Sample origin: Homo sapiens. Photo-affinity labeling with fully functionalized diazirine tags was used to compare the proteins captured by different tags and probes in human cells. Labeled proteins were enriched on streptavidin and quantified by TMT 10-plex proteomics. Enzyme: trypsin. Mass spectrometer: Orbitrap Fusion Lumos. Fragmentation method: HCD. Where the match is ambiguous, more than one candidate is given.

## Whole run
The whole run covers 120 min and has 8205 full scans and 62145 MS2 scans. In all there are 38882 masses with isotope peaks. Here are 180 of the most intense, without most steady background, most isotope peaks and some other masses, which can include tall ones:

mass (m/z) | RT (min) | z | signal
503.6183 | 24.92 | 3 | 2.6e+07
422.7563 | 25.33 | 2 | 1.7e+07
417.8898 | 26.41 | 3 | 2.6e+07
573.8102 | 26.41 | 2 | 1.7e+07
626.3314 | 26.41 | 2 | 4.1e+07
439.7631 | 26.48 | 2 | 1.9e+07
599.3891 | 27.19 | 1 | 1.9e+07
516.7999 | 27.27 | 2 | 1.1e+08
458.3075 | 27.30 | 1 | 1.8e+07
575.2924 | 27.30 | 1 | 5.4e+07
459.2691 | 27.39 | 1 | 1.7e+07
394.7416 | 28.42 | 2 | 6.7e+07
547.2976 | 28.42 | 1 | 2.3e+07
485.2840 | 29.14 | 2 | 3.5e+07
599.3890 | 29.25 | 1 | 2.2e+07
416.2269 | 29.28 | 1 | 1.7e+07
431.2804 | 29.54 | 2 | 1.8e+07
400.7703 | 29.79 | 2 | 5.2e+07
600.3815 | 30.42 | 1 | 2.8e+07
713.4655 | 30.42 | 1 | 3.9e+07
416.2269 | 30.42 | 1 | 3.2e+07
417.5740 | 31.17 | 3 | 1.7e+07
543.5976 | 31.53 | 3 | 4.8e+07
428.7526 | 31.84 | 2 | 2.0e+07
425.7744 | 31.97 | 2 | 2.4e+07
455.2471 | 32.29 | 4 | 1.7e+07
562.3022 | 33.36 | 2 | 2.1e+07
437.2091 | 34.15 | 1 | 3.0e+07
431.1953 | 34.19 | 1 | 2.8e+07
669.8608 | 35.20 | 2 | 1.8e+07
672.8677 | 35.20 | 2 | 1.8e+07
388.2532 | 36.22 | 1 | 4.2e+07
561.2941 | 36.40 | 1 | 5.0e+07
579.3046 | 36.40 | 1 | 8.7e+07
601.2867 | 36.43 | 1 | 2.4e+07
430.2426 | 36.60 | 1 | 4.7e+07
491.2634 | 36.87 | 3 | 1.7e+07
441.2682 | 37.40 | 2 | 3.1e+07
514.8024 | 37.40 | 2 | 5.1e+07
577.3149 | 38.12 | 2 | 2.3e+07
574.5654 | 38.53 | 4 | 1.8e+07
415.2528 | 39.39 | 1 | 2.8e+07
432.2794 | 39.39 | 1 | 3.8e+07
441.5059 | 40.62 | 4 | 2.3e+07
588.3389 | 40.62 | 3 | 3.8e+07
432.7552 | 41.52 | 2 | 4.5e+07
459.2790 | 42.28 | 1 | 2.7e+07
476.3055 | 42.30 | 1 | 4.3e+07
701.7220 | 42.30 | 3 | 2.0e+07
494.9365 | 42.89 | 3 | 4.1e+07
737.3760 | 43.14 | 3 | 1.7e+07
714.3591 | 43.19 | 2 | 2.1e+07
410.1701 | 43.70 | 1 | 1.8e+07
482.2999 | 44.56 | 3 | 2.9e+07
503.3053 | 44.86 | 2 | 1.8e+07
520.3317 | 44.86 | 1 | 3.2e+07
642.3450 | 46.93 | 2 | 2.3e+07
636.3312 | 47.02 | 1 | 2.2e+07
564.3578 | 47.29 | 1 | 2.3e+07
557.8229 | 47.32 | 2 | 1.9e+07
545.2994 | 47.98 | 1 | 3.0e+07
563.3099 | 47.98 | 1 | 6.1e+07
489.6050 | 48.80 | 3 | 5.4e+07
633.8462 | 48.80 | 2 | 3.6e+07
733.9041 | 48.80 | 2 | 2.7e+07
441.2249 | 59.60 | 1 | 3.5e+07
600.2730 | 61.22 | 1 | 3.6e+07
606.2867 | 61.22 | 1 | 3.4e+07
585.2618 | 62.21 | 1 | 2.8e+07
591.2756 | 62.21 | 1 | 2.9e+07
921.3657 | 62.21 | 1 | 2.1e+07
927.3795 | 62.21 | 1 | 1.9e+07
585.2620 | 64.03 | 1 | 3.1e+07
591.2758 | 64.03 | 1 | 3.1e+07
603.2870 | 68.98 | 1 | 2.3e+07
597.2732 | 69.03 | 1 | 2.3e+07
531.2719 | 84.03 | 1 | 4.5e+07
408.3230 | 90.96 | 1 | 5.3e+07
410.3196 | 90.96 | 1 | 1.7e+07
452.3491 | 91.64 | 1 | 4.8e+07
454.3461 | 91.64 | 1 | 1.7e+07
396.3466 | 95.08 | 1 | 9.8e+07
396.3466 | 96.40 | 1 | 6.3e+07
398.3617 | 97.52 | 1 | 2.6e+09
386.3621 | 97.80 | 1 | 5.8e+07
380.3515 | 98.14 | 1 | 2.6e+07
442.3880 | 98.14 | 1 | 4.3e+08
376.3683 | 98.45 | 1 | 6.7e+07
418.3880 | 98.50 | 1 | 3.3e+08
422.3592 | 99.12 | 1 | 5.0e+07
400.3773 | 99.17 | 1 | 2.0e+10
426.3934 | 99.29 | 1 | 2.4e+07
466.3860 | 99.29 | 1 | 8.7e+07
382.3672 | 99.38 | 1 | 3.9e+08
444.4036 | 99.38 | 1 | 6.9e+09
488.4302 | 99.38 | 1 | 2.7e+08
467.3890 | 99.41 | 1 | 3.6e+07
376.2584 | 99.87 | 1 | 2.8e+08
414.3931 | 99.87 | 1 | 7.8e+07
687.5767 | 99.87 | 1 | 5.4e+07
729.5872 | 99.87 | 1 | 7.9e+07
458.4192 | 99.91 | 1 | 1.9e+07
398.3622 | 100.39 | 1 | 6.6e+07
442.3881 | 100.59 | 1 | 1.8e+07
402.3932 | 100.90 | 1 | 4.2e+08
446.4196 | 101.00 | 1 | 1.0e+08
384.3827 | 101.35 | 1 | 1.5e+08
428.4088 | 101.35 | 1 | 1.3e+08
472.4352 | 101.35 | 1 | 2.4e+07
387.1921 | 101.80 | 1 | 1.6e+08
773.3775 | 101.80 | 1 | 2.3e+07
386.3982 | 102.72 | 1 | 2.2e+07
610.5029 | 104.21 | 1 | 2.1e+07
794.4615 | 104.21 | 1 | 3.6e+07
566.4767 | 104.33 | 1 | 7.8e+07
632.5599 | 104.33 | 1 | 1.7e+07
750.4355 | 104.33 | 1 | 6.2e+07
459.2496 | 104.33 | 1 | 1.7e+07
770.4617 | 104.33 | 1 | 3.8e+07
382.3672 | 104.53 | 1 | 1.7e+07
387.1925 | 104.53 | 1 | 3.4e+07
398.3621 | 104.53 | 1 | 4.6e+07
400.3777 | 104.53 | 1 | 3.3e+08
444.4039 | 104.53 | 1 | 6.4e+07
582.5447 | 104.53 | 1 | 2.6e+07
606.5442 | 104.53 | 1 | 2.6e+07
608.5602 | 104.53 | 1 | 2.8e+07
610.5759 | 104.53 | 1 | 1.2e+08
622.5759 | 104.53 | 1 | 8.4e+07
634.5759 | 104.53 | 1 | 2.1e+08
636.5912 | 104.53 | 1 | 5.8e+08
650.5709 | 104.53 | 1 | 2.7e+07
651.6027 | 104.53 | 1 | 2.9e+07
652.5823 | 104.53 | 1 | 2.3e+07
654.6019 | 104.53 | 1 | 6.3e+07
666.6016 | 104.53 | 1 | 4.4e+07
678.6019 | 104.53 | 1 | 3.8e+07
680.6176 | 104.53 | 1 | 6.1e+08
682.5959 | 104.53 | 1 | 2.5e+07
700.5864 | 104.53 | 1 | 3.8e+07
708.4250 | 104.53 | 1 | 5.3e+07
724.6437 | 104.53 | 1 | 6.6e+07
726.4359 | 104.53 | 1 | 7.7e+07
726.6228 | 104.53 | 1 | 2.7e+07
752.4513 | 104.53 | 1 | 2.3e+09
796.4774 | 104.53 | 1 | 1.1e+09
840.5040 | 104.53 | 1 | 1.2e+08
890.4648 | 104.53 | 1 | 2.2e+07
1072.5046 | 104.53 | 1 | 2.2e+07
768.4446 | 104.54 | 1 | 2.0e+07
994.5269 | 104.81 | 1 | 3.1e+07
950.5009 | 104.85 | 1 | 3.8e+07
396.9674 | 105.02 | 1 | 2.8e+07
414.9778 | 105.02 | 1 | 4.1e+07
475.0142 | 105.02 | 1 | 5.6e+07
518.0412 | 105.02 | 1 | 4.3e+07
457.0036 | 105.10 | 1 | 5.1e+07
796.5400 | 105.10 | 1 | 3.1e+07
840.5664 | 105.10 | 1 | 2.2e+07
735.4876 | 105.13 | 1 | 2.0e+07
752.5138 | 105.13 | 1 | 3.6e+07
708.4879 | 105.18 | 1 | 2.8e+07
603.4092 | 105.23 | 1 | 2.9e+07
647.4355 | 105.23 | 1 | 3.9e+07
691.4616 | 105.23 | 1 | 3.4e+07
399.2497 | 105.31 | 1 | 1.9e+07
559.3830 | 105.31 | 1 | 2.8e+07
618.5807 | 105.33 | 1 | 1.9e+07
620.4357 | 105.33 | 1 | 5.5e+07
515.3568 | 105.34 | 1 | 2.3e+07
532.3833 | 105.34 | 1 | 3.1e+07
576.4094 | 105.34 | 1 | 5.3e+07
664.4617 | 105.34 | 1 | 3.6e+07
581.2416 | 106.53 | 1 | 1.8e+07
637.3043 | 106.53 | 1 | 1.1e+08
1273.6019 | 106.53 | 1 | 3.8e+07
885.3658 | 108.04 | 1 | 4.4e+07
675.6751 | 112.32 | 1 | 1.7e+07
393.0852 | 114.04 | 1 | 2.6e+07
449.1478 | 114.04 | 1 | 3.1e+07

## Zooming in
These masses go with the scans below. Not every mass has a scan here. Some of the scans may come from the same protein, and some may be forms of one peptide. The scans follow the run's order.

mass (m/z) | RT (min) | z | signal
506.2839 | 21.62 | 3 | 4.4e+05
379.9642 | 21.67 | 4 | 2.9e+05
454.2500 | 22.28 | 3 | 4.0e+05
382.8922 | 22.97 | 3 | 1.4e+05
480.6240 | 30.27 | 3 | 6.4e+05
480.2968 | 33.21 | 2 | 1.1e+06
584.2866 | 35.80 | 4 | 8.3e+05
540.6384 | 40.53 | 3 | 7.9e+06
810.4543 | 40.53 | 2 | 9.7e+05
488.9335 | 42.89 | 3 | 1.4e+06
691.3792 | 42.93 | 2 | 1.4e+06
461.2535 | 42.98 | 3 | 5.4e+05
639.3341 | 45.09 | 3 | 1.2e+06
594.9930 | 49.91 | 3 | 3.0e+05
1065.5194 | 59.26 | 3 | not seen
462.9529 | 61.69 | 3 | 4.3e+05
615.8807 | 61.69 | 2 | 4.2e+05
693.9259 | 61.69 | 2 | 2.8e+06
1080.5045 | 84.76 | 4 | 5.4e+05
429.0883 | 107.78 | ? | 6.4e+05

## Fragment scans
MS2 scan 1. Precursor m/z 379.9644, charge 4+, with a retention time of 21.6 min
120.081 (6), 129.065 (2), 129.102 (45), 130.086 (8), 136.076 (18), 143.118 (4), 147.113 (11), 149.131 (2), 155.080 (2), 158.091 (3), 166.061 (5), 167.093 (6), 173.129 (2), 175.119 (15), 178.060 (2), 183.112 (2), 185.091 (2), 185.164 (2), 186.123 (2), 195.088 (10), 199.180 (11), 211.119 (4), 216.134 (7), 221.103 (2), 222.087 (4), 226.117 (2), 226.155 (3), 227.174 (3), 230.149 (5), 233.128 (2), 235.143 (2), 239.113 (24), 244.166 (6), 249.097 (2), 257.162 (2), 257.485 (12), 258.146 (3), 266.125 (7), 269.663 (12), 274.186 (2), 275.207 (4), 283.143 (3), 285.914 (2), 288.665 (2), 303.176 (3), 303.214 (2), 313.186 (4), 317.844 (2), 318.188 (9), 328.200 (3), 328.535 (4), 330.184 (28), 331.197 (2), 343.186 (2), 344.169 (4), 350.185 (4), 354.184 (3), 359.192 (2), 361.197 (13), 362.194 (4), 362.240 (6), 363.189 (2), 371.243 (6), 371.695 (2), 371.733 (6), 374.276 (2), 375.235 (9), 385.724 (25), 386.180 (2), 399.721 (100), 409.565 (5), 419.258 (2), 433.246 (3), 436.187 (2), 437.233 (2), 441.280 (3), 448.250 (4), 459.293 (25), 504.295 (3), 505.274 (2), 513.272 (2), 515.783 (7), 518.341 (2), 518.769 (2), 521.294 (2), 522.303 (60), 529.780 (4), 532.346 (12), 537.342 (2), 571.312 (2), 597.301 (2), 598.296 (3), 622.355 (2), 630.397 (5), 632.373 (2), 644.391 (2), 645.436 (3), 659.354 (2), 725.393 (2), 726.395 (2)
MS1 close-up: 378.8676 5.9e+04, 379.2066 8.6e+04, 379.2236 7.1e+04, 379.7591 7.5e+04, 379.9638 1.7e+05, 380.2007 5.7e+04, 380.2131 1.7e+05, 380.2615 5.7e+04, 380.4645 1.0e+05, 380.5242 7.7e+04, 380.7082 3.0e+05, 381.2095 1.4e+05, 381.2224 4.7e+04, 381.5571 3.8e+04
Rank 1: RRPQPYPYPSKK 0.99
Protein: Thioredoxin-related transmembrane protein 1 (TMX1, Q9H3N1)
Fragment annotation: 147.113 y1 | 275.207 y2 | 362.240 y3 | 459.293 y4 | 230.149 y4²⁺ | 622.355 y5 | 269.663 b4²⁺ | 318.188 b5²⁺ | 399.721 b6²⁺ | 448.250 b7²⁺ | 529.780 b8²⁺ | 129.102 y1-H2O | 130.086 y1-NH3 | 441.280 y4-H2O | 521.294 b4-NH3 | 313.186 int PSK | 136.076 immonium Y

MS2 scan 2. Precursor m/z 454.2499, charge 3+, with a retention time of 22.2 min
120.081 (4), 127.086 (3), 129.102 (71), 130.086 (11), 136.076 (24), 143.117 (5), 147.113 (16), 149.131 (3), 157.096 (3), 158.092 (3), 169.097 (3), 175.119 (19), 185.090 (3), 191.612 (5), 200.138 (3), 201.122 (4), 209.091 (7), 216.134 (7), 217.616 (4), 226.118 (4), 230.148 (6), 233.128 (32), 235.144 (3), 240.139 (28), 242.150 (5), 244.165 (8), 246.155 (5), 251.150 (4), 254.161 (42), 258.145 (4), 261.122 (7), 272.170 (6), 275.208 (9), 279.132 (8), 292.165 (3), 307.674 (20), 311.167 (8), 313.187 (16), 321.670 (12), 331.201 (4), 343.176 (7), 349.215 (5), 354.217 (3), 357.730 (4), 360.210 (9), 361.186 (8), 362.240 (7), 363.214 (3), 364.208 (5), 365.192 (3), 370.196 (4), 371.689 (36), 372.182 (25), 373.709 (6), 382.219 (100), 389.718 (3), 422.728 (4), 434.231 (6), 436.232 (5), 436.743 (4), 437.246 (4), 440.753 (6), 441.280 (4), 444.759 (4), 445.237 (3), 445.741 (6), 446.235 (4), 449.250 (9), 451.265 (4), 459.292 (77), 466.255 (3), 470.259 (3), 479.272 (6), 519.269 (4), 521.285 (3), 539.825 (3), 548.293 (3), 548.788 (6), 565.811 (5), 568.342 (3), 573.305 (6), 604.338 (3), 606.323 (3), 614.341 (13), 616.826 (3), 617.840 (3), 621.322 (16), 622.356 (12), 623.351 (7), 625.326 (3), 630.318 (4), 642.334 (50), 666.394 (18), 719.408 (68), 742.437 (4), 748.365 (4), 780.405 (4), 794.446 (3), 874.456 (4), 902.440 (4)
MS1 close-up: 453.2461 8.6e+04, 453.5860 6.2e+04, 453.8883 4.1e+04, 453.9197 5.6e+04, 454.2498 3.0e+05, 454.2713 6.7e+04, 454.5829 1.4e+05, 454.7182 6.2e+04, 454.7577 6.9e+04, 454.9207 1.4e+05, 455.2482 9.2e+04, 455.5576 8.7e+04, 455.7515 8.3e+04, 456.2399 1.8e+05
Relative to scan 1, this peptide measures about 156.10 Da lighter. The peaks in common include scan 1's y1, y2, y3, y4, y4²⁺ and y5. Shifted by that mass, divided by the ion's charge: that scan's b4²⁺ to 191.612 (b3²⁺ here), b5²⁺ to 240.139 (b4²⁺ here), b6²⁺ to 321.670 (b5²⁺ here), b7²⁺ to 370.196 (b6²⁺ here).
Rank 1: RPQPYPYPSKK 0.99
Protein: Thioredoxin-related transmembrane protein 1 (TMX1, Q9H3N1)
Fragment annotation: 147.113 y1 | 275.208 y2 | 362.240 y3 | 459.292 y4 | 230.148 y4²⁺ | 622.356 y5 | 719.408 y6 | 360.210 y6²⁺ | 254.161 b2 | 382.219 b3 | 191.612 b3²⁺ | 479.272 b4 | 240.139 b4²⁺ | 642.334 b5 | 321.670 b5²⁺ | 370.196 b6²⁺ | 902.440 b7 | 129.102 y1-H2O | 130.086 y1-NH3 | 441.280 y4-H2O | 604.338 y5-H2O | 364.208 b3-H2O | 365.192 b3-NH3 | 614.341 a5 | 874.456 a7 | 157.096 int PS-CO | 185.090 int PS | 216.134 int SK | 226.118 int PQ | 233.128 int PY-CO | 261.122 int PY | 313.187 int PSK | 573.305 int PYPSK | 136.076 immonium Y

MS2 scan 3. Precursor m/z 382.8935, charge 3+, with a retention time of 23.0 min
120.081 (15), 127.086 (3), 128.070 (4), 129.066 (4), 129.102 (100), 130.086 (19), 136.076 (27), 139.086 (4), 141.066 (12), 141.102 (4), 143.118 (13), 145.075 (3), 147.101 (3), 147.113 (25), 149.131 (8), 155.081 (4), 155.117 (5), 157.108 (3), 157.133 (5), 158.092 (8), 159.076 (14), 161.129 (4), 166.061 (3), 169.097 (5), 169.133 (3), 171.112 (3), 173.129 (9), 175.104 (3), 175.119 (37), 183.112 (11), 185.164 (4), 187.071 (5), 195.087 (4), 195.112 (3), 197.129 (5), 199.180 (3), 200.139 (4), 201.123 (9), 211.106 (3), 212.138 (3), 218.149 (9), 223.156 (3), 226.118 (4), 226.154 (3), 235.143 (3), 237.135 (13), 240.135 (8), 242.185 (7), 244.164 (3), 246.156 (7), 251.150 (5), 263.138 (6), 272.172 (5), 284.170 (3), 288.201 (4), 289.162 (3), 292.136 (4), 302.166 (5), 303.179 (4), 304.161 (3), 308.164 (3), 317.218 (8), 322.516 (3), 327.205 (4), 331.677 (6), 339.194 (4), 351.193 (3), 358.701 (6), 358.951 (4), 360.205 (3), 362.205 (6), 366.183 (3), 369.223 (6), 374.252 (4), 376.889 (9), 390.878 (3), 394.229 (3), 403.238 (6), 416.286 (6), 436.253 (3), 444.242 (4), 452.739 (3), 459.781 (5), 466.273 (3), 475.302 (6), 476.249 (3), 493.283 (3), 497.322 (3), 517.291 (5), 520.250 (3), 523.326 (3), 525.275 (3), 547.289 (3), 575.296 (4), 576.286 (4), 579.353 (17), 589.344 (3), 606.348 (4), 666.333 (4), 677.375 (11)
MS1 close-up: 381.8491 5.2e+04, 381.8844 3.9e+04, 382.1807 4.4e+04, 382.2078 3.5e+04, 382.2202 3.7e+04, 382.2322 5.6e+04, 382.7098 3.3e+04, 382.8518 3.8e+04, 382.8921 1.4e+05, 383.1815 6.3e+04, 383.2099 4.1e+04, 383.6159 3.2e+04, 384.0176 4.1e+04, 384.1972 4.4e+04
Rank 1: EVIKAMTKAR 0.99
Protein: Acyl-coenzyme A thioesterase 13 (ACOT13, Q9NPJ3)
Fragment annotation: 175.119 y1 | 246.156 y2 | 374.252 y3 | 475.302 y4 | 677.375 y6 | 339.194 y6²⁺ | 403.238 y7²⁺ | 459.781 y8²⁺ | 157.108 y1-H2O | 158.092 y1-NH3 | 211.106 b2-H2O | 523.326 b5-H2O | 201.123 a2 | 376.889 parent-H2O³⁺

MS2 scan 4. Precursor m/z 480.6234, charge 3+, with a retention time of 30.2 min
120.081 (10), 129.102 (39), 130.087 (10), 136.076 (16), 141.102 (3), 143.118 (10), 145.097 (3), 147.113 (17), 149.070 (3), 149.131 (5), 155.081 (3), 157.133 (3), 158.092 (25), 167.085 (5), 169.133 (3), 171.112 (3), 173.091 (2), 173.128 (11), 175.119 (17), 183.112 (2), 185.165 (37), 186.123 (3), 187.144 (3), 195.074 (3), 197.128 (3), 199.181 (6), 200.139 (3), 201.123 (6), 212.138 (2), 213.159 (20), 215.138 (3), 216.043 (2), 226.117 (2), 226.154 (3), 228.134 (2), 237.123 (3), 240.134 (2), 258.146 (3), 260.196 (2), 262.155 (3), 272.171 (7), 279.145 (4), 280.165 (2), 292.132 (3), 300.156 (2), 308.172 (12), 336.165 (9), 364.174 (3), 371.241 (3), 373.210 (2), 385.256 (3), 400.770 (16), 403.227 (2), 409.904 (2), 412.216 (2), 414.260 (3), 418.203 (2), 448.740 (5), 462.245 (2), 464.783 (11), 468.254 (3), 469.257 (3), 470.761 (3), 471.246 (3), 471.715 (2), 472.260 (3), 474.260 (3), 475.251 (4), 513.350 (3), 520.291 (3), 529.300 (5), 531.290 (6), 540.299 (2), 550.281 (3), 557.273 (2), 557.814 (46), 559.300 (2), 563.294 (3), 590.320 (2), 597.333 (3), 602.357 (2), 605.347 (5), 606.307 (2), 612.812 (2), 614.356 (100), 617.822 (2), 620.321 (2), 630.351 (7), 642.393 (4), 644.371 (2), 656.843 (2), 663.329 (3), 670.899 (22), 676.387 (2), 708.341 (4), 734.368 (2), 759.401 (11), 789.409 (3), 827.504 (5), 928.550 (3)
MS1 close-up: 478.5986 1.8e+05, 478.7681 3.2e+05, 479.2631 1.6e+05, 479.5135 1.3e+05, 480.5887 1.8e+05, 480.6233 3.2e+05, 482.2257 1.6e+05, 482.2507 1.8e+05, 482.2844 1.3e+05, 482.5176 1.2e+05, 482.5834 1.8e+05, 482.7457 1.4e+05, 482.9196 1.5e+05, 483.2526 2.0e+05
Rank 1: VLLGETGKEKLPR 0.99
Protein: Small ribosomal subunit protein uS17 (RPS11, P62280)
Fragment annotation: 175.119 y1 | 272.171 y2 | 385.256 y3 | 513.350 y4 | 642.393 y5 | 827.504 y7 | 414.260 y7²⁺ | 928.550 y8 | 464.783 y8²⁺ | 529.300 y9²⁺ | 557.814 y10²⁺ | 614.356 y11²⁺ | 409.904 y11³⁺ | 670.899 y12²⁺ | 213.159 b2 | 158.092 y1-NH3 | 605.347 y11-H2O²⁺ | 185.165 a2 | 143.118 int LG-CO | 171.112 int LG | 186.123 int GK | 240.134 int KE-H2O | 258.146 int KE | 300.156 int LGE

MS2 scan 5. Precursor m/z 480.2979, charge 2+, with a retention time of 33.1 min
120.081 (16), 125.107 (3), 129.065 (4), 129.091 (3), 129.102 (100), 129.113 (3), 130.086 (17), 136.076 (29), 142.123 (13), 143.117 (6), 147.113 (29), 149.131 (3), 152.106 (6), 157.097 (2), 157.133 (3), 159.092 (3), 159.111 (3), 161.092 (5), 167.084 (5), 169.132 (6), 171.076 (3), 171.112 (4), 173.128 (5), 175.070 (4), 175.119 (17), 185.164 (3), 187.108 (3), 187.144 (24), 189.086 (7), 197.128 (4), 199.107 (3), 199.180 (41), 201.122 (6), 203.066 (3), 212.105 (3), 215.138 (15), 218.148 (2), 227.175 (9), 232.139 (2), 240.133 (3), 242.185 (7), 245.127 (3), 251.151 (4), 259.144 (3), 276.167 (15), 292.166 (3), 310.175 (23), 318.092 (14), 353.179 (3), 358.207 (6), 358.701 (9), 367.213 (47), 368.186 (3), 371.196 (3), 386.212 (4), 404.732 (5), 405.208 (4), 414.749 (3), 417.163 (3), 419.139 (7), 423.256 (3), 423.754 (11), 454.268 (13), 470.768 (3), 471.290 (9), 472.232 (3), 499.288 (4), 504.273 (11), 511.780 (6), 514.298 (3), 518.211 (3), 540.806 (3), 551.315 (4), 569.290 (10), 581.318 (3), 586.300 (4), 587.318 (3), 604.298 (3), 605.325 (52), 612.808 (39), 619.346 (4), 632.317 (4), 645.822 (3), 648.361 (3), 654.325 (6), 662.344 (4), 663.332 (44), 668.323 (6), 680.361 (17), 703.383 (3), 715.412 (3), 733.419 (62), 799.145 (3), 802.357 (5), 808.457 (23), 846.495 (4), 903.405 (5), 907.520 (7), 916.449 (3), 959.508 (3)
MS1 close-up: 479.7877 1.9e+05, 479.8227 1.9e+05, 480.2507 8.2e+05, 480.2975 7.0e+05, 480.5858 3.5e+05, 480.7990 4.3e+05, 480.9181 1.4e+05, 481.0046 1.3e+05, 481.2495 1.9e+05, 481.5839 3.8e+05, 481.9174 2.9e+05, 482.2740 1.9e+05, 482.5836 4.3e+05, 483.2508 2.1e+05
Rank 1: LIKTVETR 0.99
Protein: Vimentin (VIM, P08670)
Fragment annotation: 175.119 y1 | 276.167 y2 | 405.208 y3 | 504.273 y4 | 605.325 y5 | 733.419 y6 | 367.213 y6²⁺ | 846.495 y7 | 423.754 y7²⁺ | 227.175 b2 | 587.318 y5-H2O | 715.412 y6-H2O | 358.207 y6-H2O²⁺ | 358.701 y6-NH3²⁺ | 414.749 y7-H2O²⁺ | 199.180 a2 | 471.290 parent-H2O²⁺ | 129.113 immonium R

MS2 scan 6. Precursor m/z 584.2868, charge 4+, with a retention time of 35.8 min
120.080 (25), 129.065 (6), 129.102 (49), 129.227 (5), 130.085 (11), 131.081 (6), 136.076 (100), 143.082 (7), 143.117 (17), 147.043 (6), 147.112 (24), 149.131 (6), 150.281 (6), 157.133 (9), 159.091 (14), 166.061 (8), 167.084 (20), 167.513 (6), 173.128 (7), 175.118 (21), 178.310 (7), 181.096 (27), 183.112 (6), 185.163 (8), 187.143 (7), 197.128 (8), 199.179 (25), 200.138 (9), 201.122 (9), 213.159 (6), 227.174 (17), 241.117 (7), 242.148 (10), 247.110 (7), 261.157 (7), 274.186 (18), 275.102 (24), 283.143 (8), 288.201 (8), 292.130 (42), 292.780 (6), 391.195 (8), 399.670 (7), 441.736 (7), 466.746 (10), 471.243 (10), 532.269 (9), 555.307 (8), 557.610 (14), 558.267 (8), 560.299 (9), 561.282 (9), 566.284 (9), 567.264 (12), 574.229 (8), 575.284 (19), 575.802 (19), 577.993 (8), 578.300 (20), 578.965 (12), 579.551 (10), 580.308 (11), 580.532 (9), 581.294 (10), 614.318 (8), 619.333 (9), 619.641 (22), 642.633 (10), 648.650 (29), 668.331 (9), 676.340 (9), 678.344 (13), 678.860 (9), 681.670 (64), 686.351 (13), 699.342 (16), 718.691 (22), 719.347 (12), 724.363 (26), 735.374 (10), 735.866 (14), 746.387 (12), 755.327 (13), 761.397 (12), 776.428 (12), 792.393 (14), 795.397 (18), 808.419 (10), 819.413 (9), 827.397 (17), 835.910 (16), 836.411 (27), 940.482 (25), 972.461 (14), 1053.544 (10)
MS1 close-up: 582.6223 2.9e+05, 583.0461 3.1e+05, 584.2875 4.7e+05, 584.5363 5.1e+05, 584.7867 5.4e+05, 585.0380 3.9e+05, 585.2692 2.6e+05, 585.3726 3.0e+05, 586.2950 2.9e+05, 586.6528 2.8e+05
Rank 1: YQVSWSLDHKSAHAGTYEVR 0.99
Protein: Translocon-associated protein subunit delta (SSR4, P51571)
Fragment annotation: 175.118 y1 | 274.186 y2 | 566.284 y4 | 724.363 y6 | 795.397 y7 | 678.344 y12²⁺ | 735.866 y13²⁺ | 792.393 y14²⁺ | 835.910 y15²⁺ | 557.610 y15³⁺ | 619.641 y16³⁺ | 972.461 y17²⁺ | 648.650 y17³⁺ | 681.670 y18³⁺ | 292.130 b2 | 391.195 b3 | 827.397 y15-NH3²⁺ | 275.102 b2-NH3 | 136.076 immonium Y | 159.091 immonium W | 836.411 y15²⁺ iso1

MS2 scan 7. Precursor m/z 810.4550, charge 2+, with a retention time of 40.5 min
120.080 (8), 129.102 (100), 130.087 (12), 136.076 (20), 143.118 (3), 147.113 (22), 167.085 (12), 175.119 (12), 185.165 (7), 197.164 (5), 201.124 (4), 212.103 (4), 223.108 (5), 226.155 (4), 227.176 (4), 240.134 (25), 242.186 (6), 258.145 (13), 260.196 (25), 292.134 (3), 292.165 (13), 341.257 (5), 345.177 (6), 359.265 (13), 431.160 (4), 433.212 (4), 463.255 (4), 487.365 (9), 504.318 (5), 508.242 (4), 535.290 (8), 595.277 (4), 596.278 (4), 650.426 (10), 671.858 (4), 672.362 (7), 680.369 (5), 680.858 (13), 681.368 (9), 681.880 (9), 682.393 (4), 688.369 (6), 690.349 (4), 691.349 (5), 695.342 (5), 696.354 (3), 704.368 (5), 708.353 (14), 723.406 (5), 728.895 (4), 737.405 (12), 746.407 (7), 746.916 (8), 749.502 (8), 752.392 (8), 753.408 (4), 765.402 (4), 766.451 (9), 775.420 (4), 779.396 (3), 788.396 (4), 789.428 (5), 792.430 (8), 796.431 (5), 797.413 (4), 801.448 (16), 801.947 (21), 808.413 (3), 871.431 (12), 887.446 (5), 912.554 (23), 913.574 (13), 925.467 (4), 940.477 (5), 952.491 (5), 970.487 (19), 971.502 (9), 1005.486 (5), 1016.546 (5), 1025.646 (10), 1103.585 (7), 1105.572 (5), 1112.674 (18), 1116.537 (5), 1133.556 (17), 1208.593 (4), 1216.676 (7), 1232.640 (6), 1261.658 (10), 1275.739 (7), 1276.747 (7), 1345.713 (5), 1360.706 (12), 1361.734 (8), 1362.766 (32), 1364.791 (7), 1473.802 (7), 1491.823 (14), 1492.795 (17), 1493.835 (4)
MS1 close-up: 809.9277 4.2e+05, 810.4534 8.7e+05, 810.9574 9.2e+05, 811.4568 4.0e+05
Rank 1: KESYSIYVYKVLK 0.99
Protein: Histone H2B type 1-J (H2BC11, P06899) (or a close relative)
Fragment annotation: 147.113 y1 | 260.196 y2 | 359.265 y3 | 487.365 y4 | 650.426 y5 | 749.502 y6 | 912.554 y7 | 1025.646 y8 | 1112.674 y9 | 1275.739 y10 | 1362.766 y11 | 681.880 y11²⁺ | 1491.823 y12 | 746.407 y12²⁺ | 258.145 b2 | 345.177 b3 | 508.242 b4 | 595.277 b5 | 708.353 b6 | 871.431 b7 | 970.487 b8 | 1133.556 b9 | 1261.658 b10 | 1360.706 b11 | 680.858 b11²⁺ | 1473.802 b12 | 737.405 b12²⁺ | 129.102 y1-H2O | 130.087 y1-NH3 | 242.186 y2-H2O | 341.257 y3-H2O | 240.134 b2-H2O | 690.349 b6-H2O | 952.491 b8-H2O | 1116.537 b9-NH3 | 671.858 b11-H2O²⁺ | 728.895 b12-NH3²⁺ | 801.448 parent-H2O²⁺ | 801.947 parent-NH3²⁺ | 201.124 int SI | 292.165 int YK | 463.255 int SIYV | 504.318 int YKVL | 136.076 immonium Y | 1276.747 y10 iso1

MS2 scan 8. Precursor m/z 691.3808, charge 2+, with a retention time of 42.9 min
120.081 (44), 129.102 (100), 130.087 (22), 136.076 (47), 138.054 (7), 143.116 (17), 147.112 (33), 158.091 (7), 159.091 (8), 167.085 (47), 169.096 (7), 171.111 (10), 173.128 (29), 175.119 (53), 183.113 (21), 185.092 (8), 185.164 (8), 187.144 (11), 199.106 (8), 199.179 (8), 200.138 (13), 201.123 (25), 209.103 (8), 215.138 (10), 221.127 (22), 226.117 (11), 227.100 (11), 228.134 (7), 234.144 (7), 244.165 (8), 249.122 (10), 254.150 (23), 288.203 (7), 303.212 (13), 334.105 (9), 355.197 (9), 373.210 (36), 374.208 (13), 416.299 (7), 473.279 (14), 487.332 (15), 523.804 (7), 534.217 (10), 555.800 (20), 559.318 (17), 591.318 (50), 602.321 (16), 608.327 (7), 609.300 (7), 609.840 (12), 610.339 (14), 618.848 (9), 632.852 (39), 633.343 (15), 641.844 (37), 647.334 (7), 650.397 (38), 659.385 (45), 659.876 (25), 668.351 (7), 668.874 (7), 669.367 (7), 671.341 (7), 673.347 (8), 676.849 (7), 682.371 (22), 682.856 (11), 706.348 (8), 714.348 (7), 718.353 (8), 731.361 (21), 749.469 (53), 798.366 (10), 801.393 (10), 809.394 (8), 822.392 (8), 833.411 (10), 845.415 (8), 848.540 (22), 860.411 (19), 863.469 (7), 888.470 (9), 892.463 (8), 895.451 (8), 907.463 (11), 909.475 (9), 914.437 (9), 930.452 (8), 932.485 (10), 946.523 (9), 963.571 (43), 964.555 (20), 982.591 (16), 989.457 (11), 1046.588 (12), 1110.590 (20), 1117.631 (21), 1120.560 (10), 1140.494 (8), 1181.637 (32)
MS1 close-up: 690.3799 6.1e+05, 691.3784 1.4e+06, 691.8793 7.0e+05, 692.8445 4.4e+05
Rank 1: VTAM(ox)DVVYALKR 0.99
Protein: Histone H4 (H4C1, P62805)
Fragment annotation: 175.119 y1 | 303.212 y2 | 416.299 y3 | 487.332 y4 | 650.397 y5 | 749.469 y6 | 848.540 y7 | 963.571 y8 | 1110.590 y9 | 555.800 y9²⁺ | 1181.637 y10 | 591.318 y10²⁺ | 641.844 y11²⁺ | 201.123 b2 | 534.217 b5 | 158.091 y1-NH3 | 946.523 y8-NH3 | 473.279 y8-H2O²⁺ | 523.804 y9-CH4SO²⁺ | 1117.631 y10-CH4SO | 559.318 y10-CH4SO²⁺ | 609.840 y11-CH4SO²⁺ | 633.343 y11-NH3²⁺ | 183.113 b2-H2O | 254.150 b3-H2O | 355.197 b4-CH4SO | 714.348 b7-H2O | 173.128 a2 | 244.165 a3 | 682.371 parent-H2O²⁺ | 682.856 parent-NH3²⁺ | 334.105 int AM(ox)D | 136.076 immonium Y | 610.339 y11-CH4SO²⁺ iso1

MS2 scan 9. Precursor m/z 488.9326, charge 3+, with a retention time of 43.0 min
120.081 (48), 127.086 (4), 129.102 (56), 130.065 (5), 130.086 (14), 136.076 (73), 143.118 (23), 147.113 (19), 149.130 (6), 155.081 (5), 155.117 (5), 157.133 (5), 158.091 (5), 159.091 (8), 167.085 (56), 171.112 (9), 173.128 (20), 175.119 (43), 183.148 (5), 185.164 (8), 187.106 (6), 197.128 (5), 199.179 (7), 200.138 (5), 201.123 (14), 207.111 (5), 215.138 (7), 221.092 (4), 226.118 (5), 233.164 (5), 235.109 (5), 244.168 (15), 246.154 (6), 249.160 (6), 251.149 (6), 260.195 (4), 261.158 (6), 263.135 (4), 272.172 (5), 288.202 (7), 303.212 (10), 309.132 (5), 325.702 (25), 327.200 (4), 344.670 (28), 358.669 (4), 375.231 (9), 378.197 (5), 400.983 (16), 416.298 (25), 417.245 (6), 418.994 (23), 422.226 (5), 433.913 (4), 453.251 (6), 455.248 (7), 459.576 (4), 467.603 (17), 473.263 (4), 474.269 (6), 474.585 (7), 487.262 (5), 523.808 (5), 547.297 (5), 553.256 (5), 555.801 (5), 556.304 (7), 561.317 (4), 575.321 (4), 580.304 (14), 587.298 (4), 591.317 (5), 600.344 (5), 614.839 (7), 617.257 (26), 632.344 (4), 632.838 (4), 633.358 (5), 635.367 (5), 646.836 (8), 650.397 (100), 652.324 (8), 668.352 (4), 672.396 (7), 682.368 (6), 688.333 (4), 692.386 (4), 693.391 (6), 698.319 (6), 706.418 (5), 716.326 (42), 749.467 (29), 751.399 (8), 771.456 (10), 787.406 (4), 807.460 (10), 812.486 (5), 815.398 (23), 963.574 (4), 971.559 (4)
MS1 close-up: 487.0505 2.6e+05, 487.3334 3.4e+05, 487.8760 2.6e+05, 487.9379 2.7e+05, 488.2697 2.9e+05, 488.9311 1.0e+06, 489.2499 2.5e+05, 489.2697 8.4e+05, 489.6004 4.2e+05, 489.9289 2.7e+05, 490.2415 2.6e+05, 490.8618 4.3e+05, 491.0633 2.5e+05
Against scan 8, this peptide measures about 83.03 Da heavier. Shared peaks include that scan's y1, y2, y3, y5, y6, y8, y9²⁺ and y10²⁺. Moved by the same mass: scan 8's b5 to 617.257 (b6 here).
Rank 1: TVT(-h2o)AM(ox)DVVYALKR 0.90
Protein: Histone H4 (H4C1, P62805)
Fragment annotation: 175.119 y1 | 303.212 y2 | 416.298 y3 | 244.168 y4²⁺ | 650.397 y5 | 325.702 y5²⁺ | 749.467 y6 | 375.231 y6²⁺ | 963.574 y8 | 555.801 y9²⁺ | 591.317 y10²⁺ | 632.838 y11²⁺ | 422.226 y11³⁺ | 682.368 y12²⁺ | 455.248 y12³⁺ | 201.123 b2 | 617.257 b6 | 716.326 b7 | 815.398 b8 | 158.091 y1-NH3 | 200.138 y3-NH3²⁺ | 553.256 b6-CH4SO | 652.324 b7-CH4SO | 698.319 b7-H2O | 751.399 b8-CH4SO | 173.128 a2 | 688.333 a7 | 467.603 parent-CH4SO³⁺ | 127.086 int T(-h2o)A-CO | 155.081 int T(-h2o)A | 207.111 int YA-CO | 235.109 int YA | 136.076 immonium Y

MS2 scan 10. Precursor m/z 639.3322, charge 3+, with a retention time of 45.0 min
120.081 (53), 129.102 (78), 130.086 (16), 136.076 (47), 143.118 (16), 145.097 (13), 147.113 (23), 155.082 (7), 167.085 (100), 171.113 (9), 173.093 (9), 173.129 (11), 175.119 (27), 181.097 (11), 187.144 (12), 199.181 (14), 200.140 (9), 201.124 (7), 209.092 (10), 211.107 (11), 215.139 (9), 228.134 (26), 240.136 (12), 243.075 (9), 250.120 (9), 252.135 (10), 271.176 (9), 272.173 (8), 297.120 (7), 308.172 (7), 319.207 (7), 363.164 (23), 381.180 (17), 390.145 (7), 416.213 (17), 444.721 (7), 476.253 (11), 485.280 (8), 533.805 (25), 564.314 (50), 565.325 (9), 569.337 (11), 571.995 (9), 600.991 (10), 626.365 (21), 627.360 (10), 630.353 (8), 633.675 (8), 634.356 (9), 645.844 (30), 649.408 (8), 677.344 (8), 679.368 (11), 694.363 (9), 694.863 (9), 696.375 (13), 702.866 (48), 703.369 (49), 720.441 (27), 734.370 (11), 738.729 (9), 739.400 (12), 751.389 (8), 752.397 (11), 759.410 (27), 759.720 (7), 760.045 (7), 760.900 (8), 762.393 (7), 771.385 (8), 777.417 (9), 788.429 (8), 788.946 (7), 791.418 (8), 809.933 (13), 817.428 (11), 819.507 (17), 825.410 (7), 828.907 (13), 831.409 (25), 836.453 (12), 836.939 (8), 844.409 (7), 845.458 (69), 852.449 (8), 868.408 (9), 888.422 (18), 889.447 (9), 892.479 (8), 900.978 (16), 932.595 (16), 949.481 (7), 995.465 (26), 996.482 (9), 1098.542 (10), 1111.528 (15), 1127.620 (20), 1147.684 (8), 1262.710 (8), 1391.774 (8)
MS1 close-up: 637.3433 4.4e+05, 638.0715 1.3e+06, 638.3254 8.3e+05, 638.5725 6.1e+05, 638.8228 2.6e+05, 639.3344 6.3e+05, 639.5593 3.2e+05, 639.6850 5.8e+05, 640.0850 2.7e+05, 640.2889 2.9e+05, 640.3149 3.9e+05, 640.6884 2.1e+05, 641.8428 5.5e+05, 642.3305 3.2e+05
Rank 1: EPATINYPFEKGPLSPR 0.99
Protein: NADH dehydrogenase [ubiquinone] iron-sulfur protein 8, mitochondrial (NDUFS8, O00217)
Fragment annotation: 175.119 y1 | 272.173 y2 | 569.337 y5 | 626.365 y6 | 1127.620 y10 | 564.314 y10²⁺ | 645.844 y11²⁺ | 702.866 y12²⁺ | 759.410 y13²⁺ | 809.933 y14²⁺ | 845.458 y15²⁺ | 228.134 y4-NH3²⁺ | 694.363 y12-NH3²⁺ | 836.453 y15-H2O²⁺ | 836.939 y15-NH3²⁺ | 209.092 b2-H2O | 381.180 b4-H2O | 120.081 immonium F | 136.076 immonium Y | 694.863 y12-NH3²⁺ iso1 | 703.369 y12²⁺ iso1

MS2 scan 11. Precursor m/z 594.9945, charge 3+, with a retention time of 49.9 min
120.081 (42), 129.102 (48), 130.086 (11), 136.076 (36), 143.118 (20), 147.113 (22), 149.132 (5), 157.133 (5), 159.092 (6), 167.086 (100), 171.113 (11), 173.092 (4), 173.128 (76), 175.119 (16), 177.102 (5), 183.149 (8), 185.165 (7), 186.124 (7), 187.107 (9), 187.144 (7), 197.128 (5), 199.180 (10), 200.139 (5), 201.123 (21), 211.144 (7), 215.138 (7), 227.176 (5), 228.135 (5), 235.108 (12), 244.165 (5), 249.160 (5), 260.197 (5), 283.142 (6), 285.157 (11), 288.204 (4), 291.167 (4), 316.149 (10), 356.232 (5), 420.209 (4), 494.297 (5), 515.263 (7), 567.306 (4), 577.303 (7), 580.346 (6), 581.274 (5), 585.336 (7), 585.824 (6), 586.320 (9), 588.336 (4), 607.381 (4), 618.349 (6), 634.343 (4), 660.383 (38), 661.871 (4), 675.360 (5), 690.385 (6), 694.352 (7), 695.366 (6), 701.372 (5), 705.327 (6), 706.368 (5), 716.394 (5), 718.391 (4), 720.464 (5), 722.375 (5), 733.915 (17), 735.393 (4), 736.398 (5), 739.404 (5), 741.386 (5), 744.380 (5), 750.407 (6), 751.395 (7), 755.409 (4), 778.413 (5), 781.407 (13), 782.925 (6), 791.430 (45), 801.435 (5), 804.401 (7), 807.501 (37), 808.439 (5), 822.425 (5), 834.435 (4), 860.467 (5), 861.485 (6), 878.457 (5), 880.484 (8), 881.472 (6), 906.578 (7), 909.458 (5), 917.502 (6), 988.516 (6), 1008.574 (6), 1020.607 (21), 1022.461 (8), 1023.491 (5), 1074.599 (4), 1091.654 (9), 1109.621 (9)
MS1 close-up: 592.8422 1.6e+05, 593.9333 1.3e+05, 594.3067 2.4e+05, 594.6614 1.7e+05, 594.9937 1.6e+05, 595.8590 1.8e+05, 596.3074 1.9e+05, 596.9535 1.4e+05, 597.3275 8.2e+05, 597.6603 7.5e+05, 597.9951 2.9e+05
Rank 1: SIDFPLTKVYVVEGSK via the M+1 peak 0.99
Protein: CAAX prenyl protease 1 homolog (ZMPSTE24, O75844)
Fragment annotation: 147.113 y1 | 291.167 y3 | 420.209 y4 | 618.349 y6 | 781.407 y7 | 880.484 y8 | 1008.574 y9 | 1109.621 y10 | 660.383 y12²⁺ | 733.915 y13²⁺ | 791.430 y14²⁺ | 201.123 b2 | 316.149 b3 | 129.102 y1-H2O | 130.086 y1-NH3 | 782.925 y14-NH3²⁺ | 173.128 a2 | 120.081 immonium F | 136.076 immonium Y

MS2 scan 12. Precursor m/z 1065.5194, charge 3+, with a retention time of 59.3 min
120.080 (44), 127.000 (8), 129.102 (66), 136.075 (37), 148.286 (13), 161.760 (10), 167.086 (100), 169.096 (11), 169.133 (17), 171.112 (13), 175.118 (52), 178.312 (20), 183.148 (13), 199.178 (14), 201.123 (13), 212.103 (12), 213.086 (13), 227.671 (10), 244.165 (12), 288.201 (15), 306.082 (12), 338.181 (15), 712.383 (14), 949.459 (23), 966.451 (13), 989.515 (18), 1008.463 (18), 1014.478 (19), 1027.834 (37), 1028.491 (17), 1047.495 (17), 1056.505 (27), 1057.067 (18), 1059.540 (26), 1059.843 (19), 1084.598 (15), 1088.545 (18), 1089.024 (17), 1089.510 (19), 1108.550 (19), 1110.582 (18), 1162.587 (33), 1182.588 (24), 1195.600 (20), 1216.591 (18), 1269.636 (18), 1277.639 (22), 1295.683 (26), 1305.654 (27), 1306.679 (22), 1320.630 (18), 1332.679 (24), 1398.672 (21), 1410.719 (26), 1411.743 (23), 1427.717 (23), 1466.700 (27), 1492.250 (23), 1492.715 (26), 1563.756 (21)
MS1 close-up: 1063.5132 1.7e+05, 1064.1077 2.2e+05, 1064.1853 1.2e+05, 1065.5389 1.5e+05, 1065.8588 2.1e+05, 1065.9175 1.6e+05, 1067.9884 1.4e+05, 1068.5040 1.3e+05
Rank 1: LPSTGEGTQFYLFEN(deam)VDNAQQFKQLYR 0.40; else LPSTGEGTQ(deam)FYLFENVDNAQQFKQLYR 0.35; else something else 0.25
Protein: Heme oxygenase 2 (HMOX2, P30519), if the peptide is right
Fragment annotation for the first candidate: 175.118 y1 | 338.181 y2 | 1295.683 y10 | 1410.719 y11 | 1089.024 y17²⁺ | 1162.587 y18²⁺ | 1305.654 y21²⁺ | 1398.672 y23²⁺ | 1492.715 y25²⁺ | 1027.834 y26³⁺ | 183.148 a2 | 1059.843 parent-NH3³⁺ | 120.080 immonium F | 136.075 immonium Y

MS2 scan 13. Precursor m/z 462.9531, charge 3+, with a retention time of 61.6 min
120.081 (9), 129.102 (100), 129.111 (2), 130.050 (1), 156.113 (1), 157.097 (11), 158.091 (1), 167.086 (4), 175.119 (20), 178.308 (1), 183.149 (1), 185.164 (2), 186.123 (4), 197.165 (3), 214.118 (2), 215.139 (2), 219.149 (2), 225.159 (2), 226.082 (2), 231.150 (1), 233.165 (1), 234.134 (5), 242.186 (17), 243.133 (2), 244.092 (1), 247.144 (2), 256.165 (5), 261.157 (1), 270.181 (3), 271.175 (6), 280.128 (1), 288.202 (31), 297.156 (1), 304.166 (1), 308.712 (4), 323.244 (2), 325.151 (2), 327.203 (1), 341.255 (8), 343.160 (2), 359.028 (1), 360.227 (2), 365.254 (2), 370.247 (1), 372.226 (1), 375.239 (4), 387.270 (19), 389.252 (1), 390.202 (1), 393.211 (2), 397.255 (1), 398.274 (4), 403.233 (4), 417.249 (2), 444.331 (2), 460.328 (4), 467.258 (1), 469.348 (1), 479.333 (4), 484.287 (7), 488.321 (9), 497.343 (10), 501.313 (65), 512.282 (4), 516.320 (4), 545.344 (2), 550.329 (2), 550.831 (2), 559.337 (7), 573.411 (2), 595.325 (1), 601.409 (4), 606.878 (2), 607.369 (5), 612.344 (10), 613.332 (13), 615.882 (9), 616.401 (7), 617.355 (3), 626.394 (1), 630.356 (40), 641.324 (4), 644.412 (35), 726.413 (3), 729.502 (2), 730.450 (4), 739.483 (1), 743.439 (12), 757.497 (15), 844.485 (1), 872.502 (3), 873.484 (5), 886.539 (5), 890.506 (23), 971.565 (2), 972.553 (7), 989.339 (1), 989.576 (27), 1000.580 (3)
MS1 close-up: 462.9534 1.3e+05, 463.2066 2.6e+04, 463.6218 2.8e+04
Rank 1: GVLKVFLENVIR 0.99
Protein: Histone H4 (H4C1, P62805)
Fragment annotation: 175.119 y1 | 288.202 y2 | 387.270 y3 | 501.313 y4 | 630.356 y5 | 743.439 y6 | 372.226 y6²⁺ | 890.506 y7 | 989.576 y8 | 559.337 y9²⁺ | 615.882 y10²⁺ | 157.097 b2 | 270.181 b3 | 398.274 b4 | 497.343 b5 | 644.412 b6 | 757.497 b7 | 886.539 b8 | 1000.580 b9 | 550.329 b10²⁺ | 158.091 y1-NH3 | 271.175 y2-NH3 | 370.247 y3-NH3 | 484.287 y4-NH3 | 612.344 y5-H2O | 613.332 y5-NH3 | 726.413 y6-NH3 | 872.502 y7-H2O | 873.484 y7-NH3 | 971.565 y8-H2O | 972.553 y8-NH3 | 550.831 y9-NH3²⁺ | 607.369 y10-NH3²⁺ | 479.333 b5-H2O | 739.483 b7-H2O | 129.102 a2 | 242.186 a3 | 469.348 a5 | 729.502 a7 | 186.123 int NV-CO | 214.118 int NV | 215.139 int LE-CO | 219.149 int VF-CO | 226.082 int EN-H2O | 233.165 int FL-CO | 243.133 int LE | 244.092 int EN | 247.144 int VF | 261.157 int FL | 325.151 int ENV-H2O | 327.203 int NVI | 341.255 int VLK | 343.160 int ENV | 360.227 int VFL | 375.239 int KVF | 390.202 int FLE | 488.321 int LKVF | 120.081 immonium F

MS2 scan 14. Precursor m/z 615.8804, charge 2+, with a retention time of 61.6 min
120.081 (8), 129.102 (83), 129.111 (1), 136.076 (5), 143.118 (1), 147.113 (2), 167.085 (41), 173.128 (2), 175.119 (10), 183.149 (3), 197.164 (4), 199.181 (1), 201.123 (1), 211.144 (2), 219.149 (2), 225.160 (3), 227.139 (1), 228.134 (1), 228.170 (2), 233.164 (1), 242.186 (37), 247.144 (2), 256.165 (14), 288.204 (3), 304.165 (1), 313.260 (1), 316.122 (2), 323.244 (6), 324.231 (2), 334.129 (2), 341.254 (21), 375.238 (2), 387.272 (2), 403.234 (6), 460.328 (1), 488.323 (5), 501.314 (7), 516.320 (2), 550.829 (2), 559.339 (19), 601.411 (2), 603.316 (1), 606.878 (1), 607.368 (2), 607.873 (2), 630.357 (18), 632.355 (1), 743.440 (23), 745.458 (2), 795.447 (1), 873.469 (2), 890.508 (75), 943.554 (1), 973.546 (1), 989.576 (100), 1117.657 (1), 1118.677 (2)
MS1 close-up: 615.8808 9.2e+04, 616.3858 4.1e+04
Relative to scan 13, the neutral mass is about 156.09 Da lighter. The two peak together, so the shorter may have broken off the longer in the ion source. Shared peaks include scan 13's y2, y3, y4, y5, y6, y7, y8 and y9²⁺. Shifted by that mass: that scan's b4 to 242.186 (b2 here), b5 to 341.254 (b3 here), b6 to 488.323 (b4 here), b7 to 601.411 (b5 here).
Rank 1: LKVFLENVIR 0.99
Protein: Histone H4 (H4C1, P62805)
Fragment annotation: 175.119 y1 | 288.204 y2 | 387.272 y3 | 501.314 y4 | 630.357 y5 | 743.440 y6 | 890.508 y7 | 989.576 y8 | 559.339 y9²⁺ | 242.186 b2 | 341.254 b3 | 488.323 b4 | 601.411 b5 | 943.554 b8 | 550.829 y9-NH3²⁺ | 225.160 b2-NH3 | 323.244 b3-H2O | 324.231 b3-NH3 | 313.260 a3 | 460.328 a4 | 606.878 parent-H2O²⁺ | 607.368 parent-NH3²⁺ | 219.149 int VF-CO | 228.170 int KV | 247.144 int VF | 375.238 int KVF | 120.081 immonium F | 607.873 parent-NH3²⁺ iso1

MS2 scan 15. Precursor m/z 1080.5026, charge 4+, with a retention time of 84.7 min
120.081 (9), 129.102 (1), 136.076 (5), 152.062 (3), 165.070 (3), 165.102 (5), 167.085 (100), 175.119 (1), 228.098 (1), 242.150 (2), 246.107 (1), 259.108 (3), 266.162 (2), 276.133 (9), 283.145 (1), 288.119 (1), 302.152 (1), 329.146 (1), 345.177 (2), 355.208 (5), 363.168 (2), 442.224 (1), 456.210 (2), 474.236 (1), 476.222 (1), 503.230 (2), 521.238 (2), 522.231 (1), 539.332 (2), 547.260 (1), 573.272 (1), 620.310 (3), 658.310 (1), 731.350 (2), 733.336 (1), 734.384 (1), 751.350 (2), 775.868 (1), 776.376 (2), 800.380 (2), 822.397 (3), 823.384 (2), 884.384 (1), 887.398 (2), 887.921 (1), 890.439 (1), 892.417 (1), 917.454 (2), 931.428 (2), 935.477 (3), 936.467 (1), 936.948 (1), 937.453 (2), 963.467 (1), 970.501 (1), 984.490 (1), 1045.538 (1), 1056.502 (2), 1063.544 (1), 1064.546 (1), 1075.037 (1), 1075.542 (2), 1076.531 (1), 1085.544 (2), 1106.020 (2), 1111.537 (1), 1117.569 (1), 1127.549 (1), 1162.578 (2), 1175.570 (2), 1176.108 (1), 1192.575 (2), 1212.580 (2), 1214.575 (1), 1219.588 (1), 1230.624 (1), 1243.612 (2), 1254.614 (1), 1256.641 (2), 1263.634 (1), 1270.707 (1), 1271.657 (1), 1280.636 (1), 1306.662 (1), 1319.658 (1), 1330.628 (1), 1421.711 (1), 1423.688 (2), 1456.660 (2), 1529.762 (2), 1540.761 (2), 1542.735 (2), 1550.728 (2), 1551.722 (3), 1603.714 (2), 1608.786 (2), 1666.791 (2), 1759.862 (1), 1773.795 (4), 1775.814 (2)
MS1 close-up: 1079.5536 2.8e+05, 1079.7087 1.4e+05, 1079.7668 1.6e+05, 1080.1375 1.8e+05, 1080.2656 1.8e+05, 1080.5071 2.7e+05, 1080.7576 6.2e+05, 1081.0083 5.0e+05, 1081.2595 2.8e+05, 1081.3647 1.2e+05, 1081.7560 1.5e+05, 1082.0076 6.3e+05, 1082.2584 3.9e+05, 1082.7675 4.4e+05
Rank 1: not identified

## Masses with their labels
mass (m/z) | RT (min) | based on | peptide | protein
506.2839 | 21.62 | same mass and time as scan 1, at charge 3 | RRPQPYPYPSKK | TMX1
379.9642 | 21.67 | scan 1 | RRPQPYPYPSKK | TMX1
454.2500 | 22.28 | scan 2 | RPQPYPYPSKK | TMX1
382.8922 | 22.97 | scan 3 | EVIKAMTKAR | ACOT13
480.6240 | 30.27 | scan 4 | VLLGETGKEKLPR | RPS11
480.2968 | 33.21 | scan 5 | LIKTVETR | VIM
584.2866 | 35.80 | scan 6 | YQVSWSLDHKSAHAGTYEVR | SSR4
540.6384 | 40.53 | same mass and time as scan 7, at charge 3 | KESYSIYVYKVLK | H2BC11 (or a close relative)
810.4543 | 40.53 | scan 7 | KESYSIYVYKVLK | H2BC11 (or a close relative)
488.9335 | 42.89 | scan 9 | TVT(-h2o)AM(ox)DVVYALKR | H4C1
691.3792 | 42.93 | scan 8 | VTAM(ox)DVVYALKR | H4C1
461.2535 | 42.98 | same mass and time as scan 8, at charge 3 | VTAM(ox)DVVYALKR | H4C1
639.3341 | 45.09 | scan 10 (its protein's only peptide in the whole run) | EPATINYPFEKGPLSPR | NDUFS8 (rests on one peptide)
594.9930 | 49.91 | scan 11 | SIDFPLTKVYVVEGSK via the M+1 peak | ZMPSTE24
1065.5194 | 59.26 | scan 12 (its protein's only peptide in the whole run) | LPSTGEGTQFYLFEN(deam)VDNAQQFKQLYR (only a guess) | HMOX2, if the peptide is right (rests on one peptide)
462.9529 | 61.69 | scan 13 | GVLKVFLENVIR | H4C1
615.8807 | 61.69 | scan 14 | LKVFLENVIR | H4C1
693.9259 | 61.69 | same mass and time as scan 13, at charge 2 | GVLKVFLENVIR | H4C1
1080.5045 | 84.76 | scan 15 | unknown | -
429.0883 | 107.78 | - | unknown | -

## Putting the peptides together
- Scans 1 and 2: 2 peptides of Thioredoxin-related transmembrane protein 1 (TMX1, Q9H3N1). These scans cover residues 212-223 of its 280 residues.
- Scans 8, 9, 13 and 14: 4 peptides of Histone H4 (H4C1, P62805). These scans cover residues 57-68 and 81-93 of its 103 residues.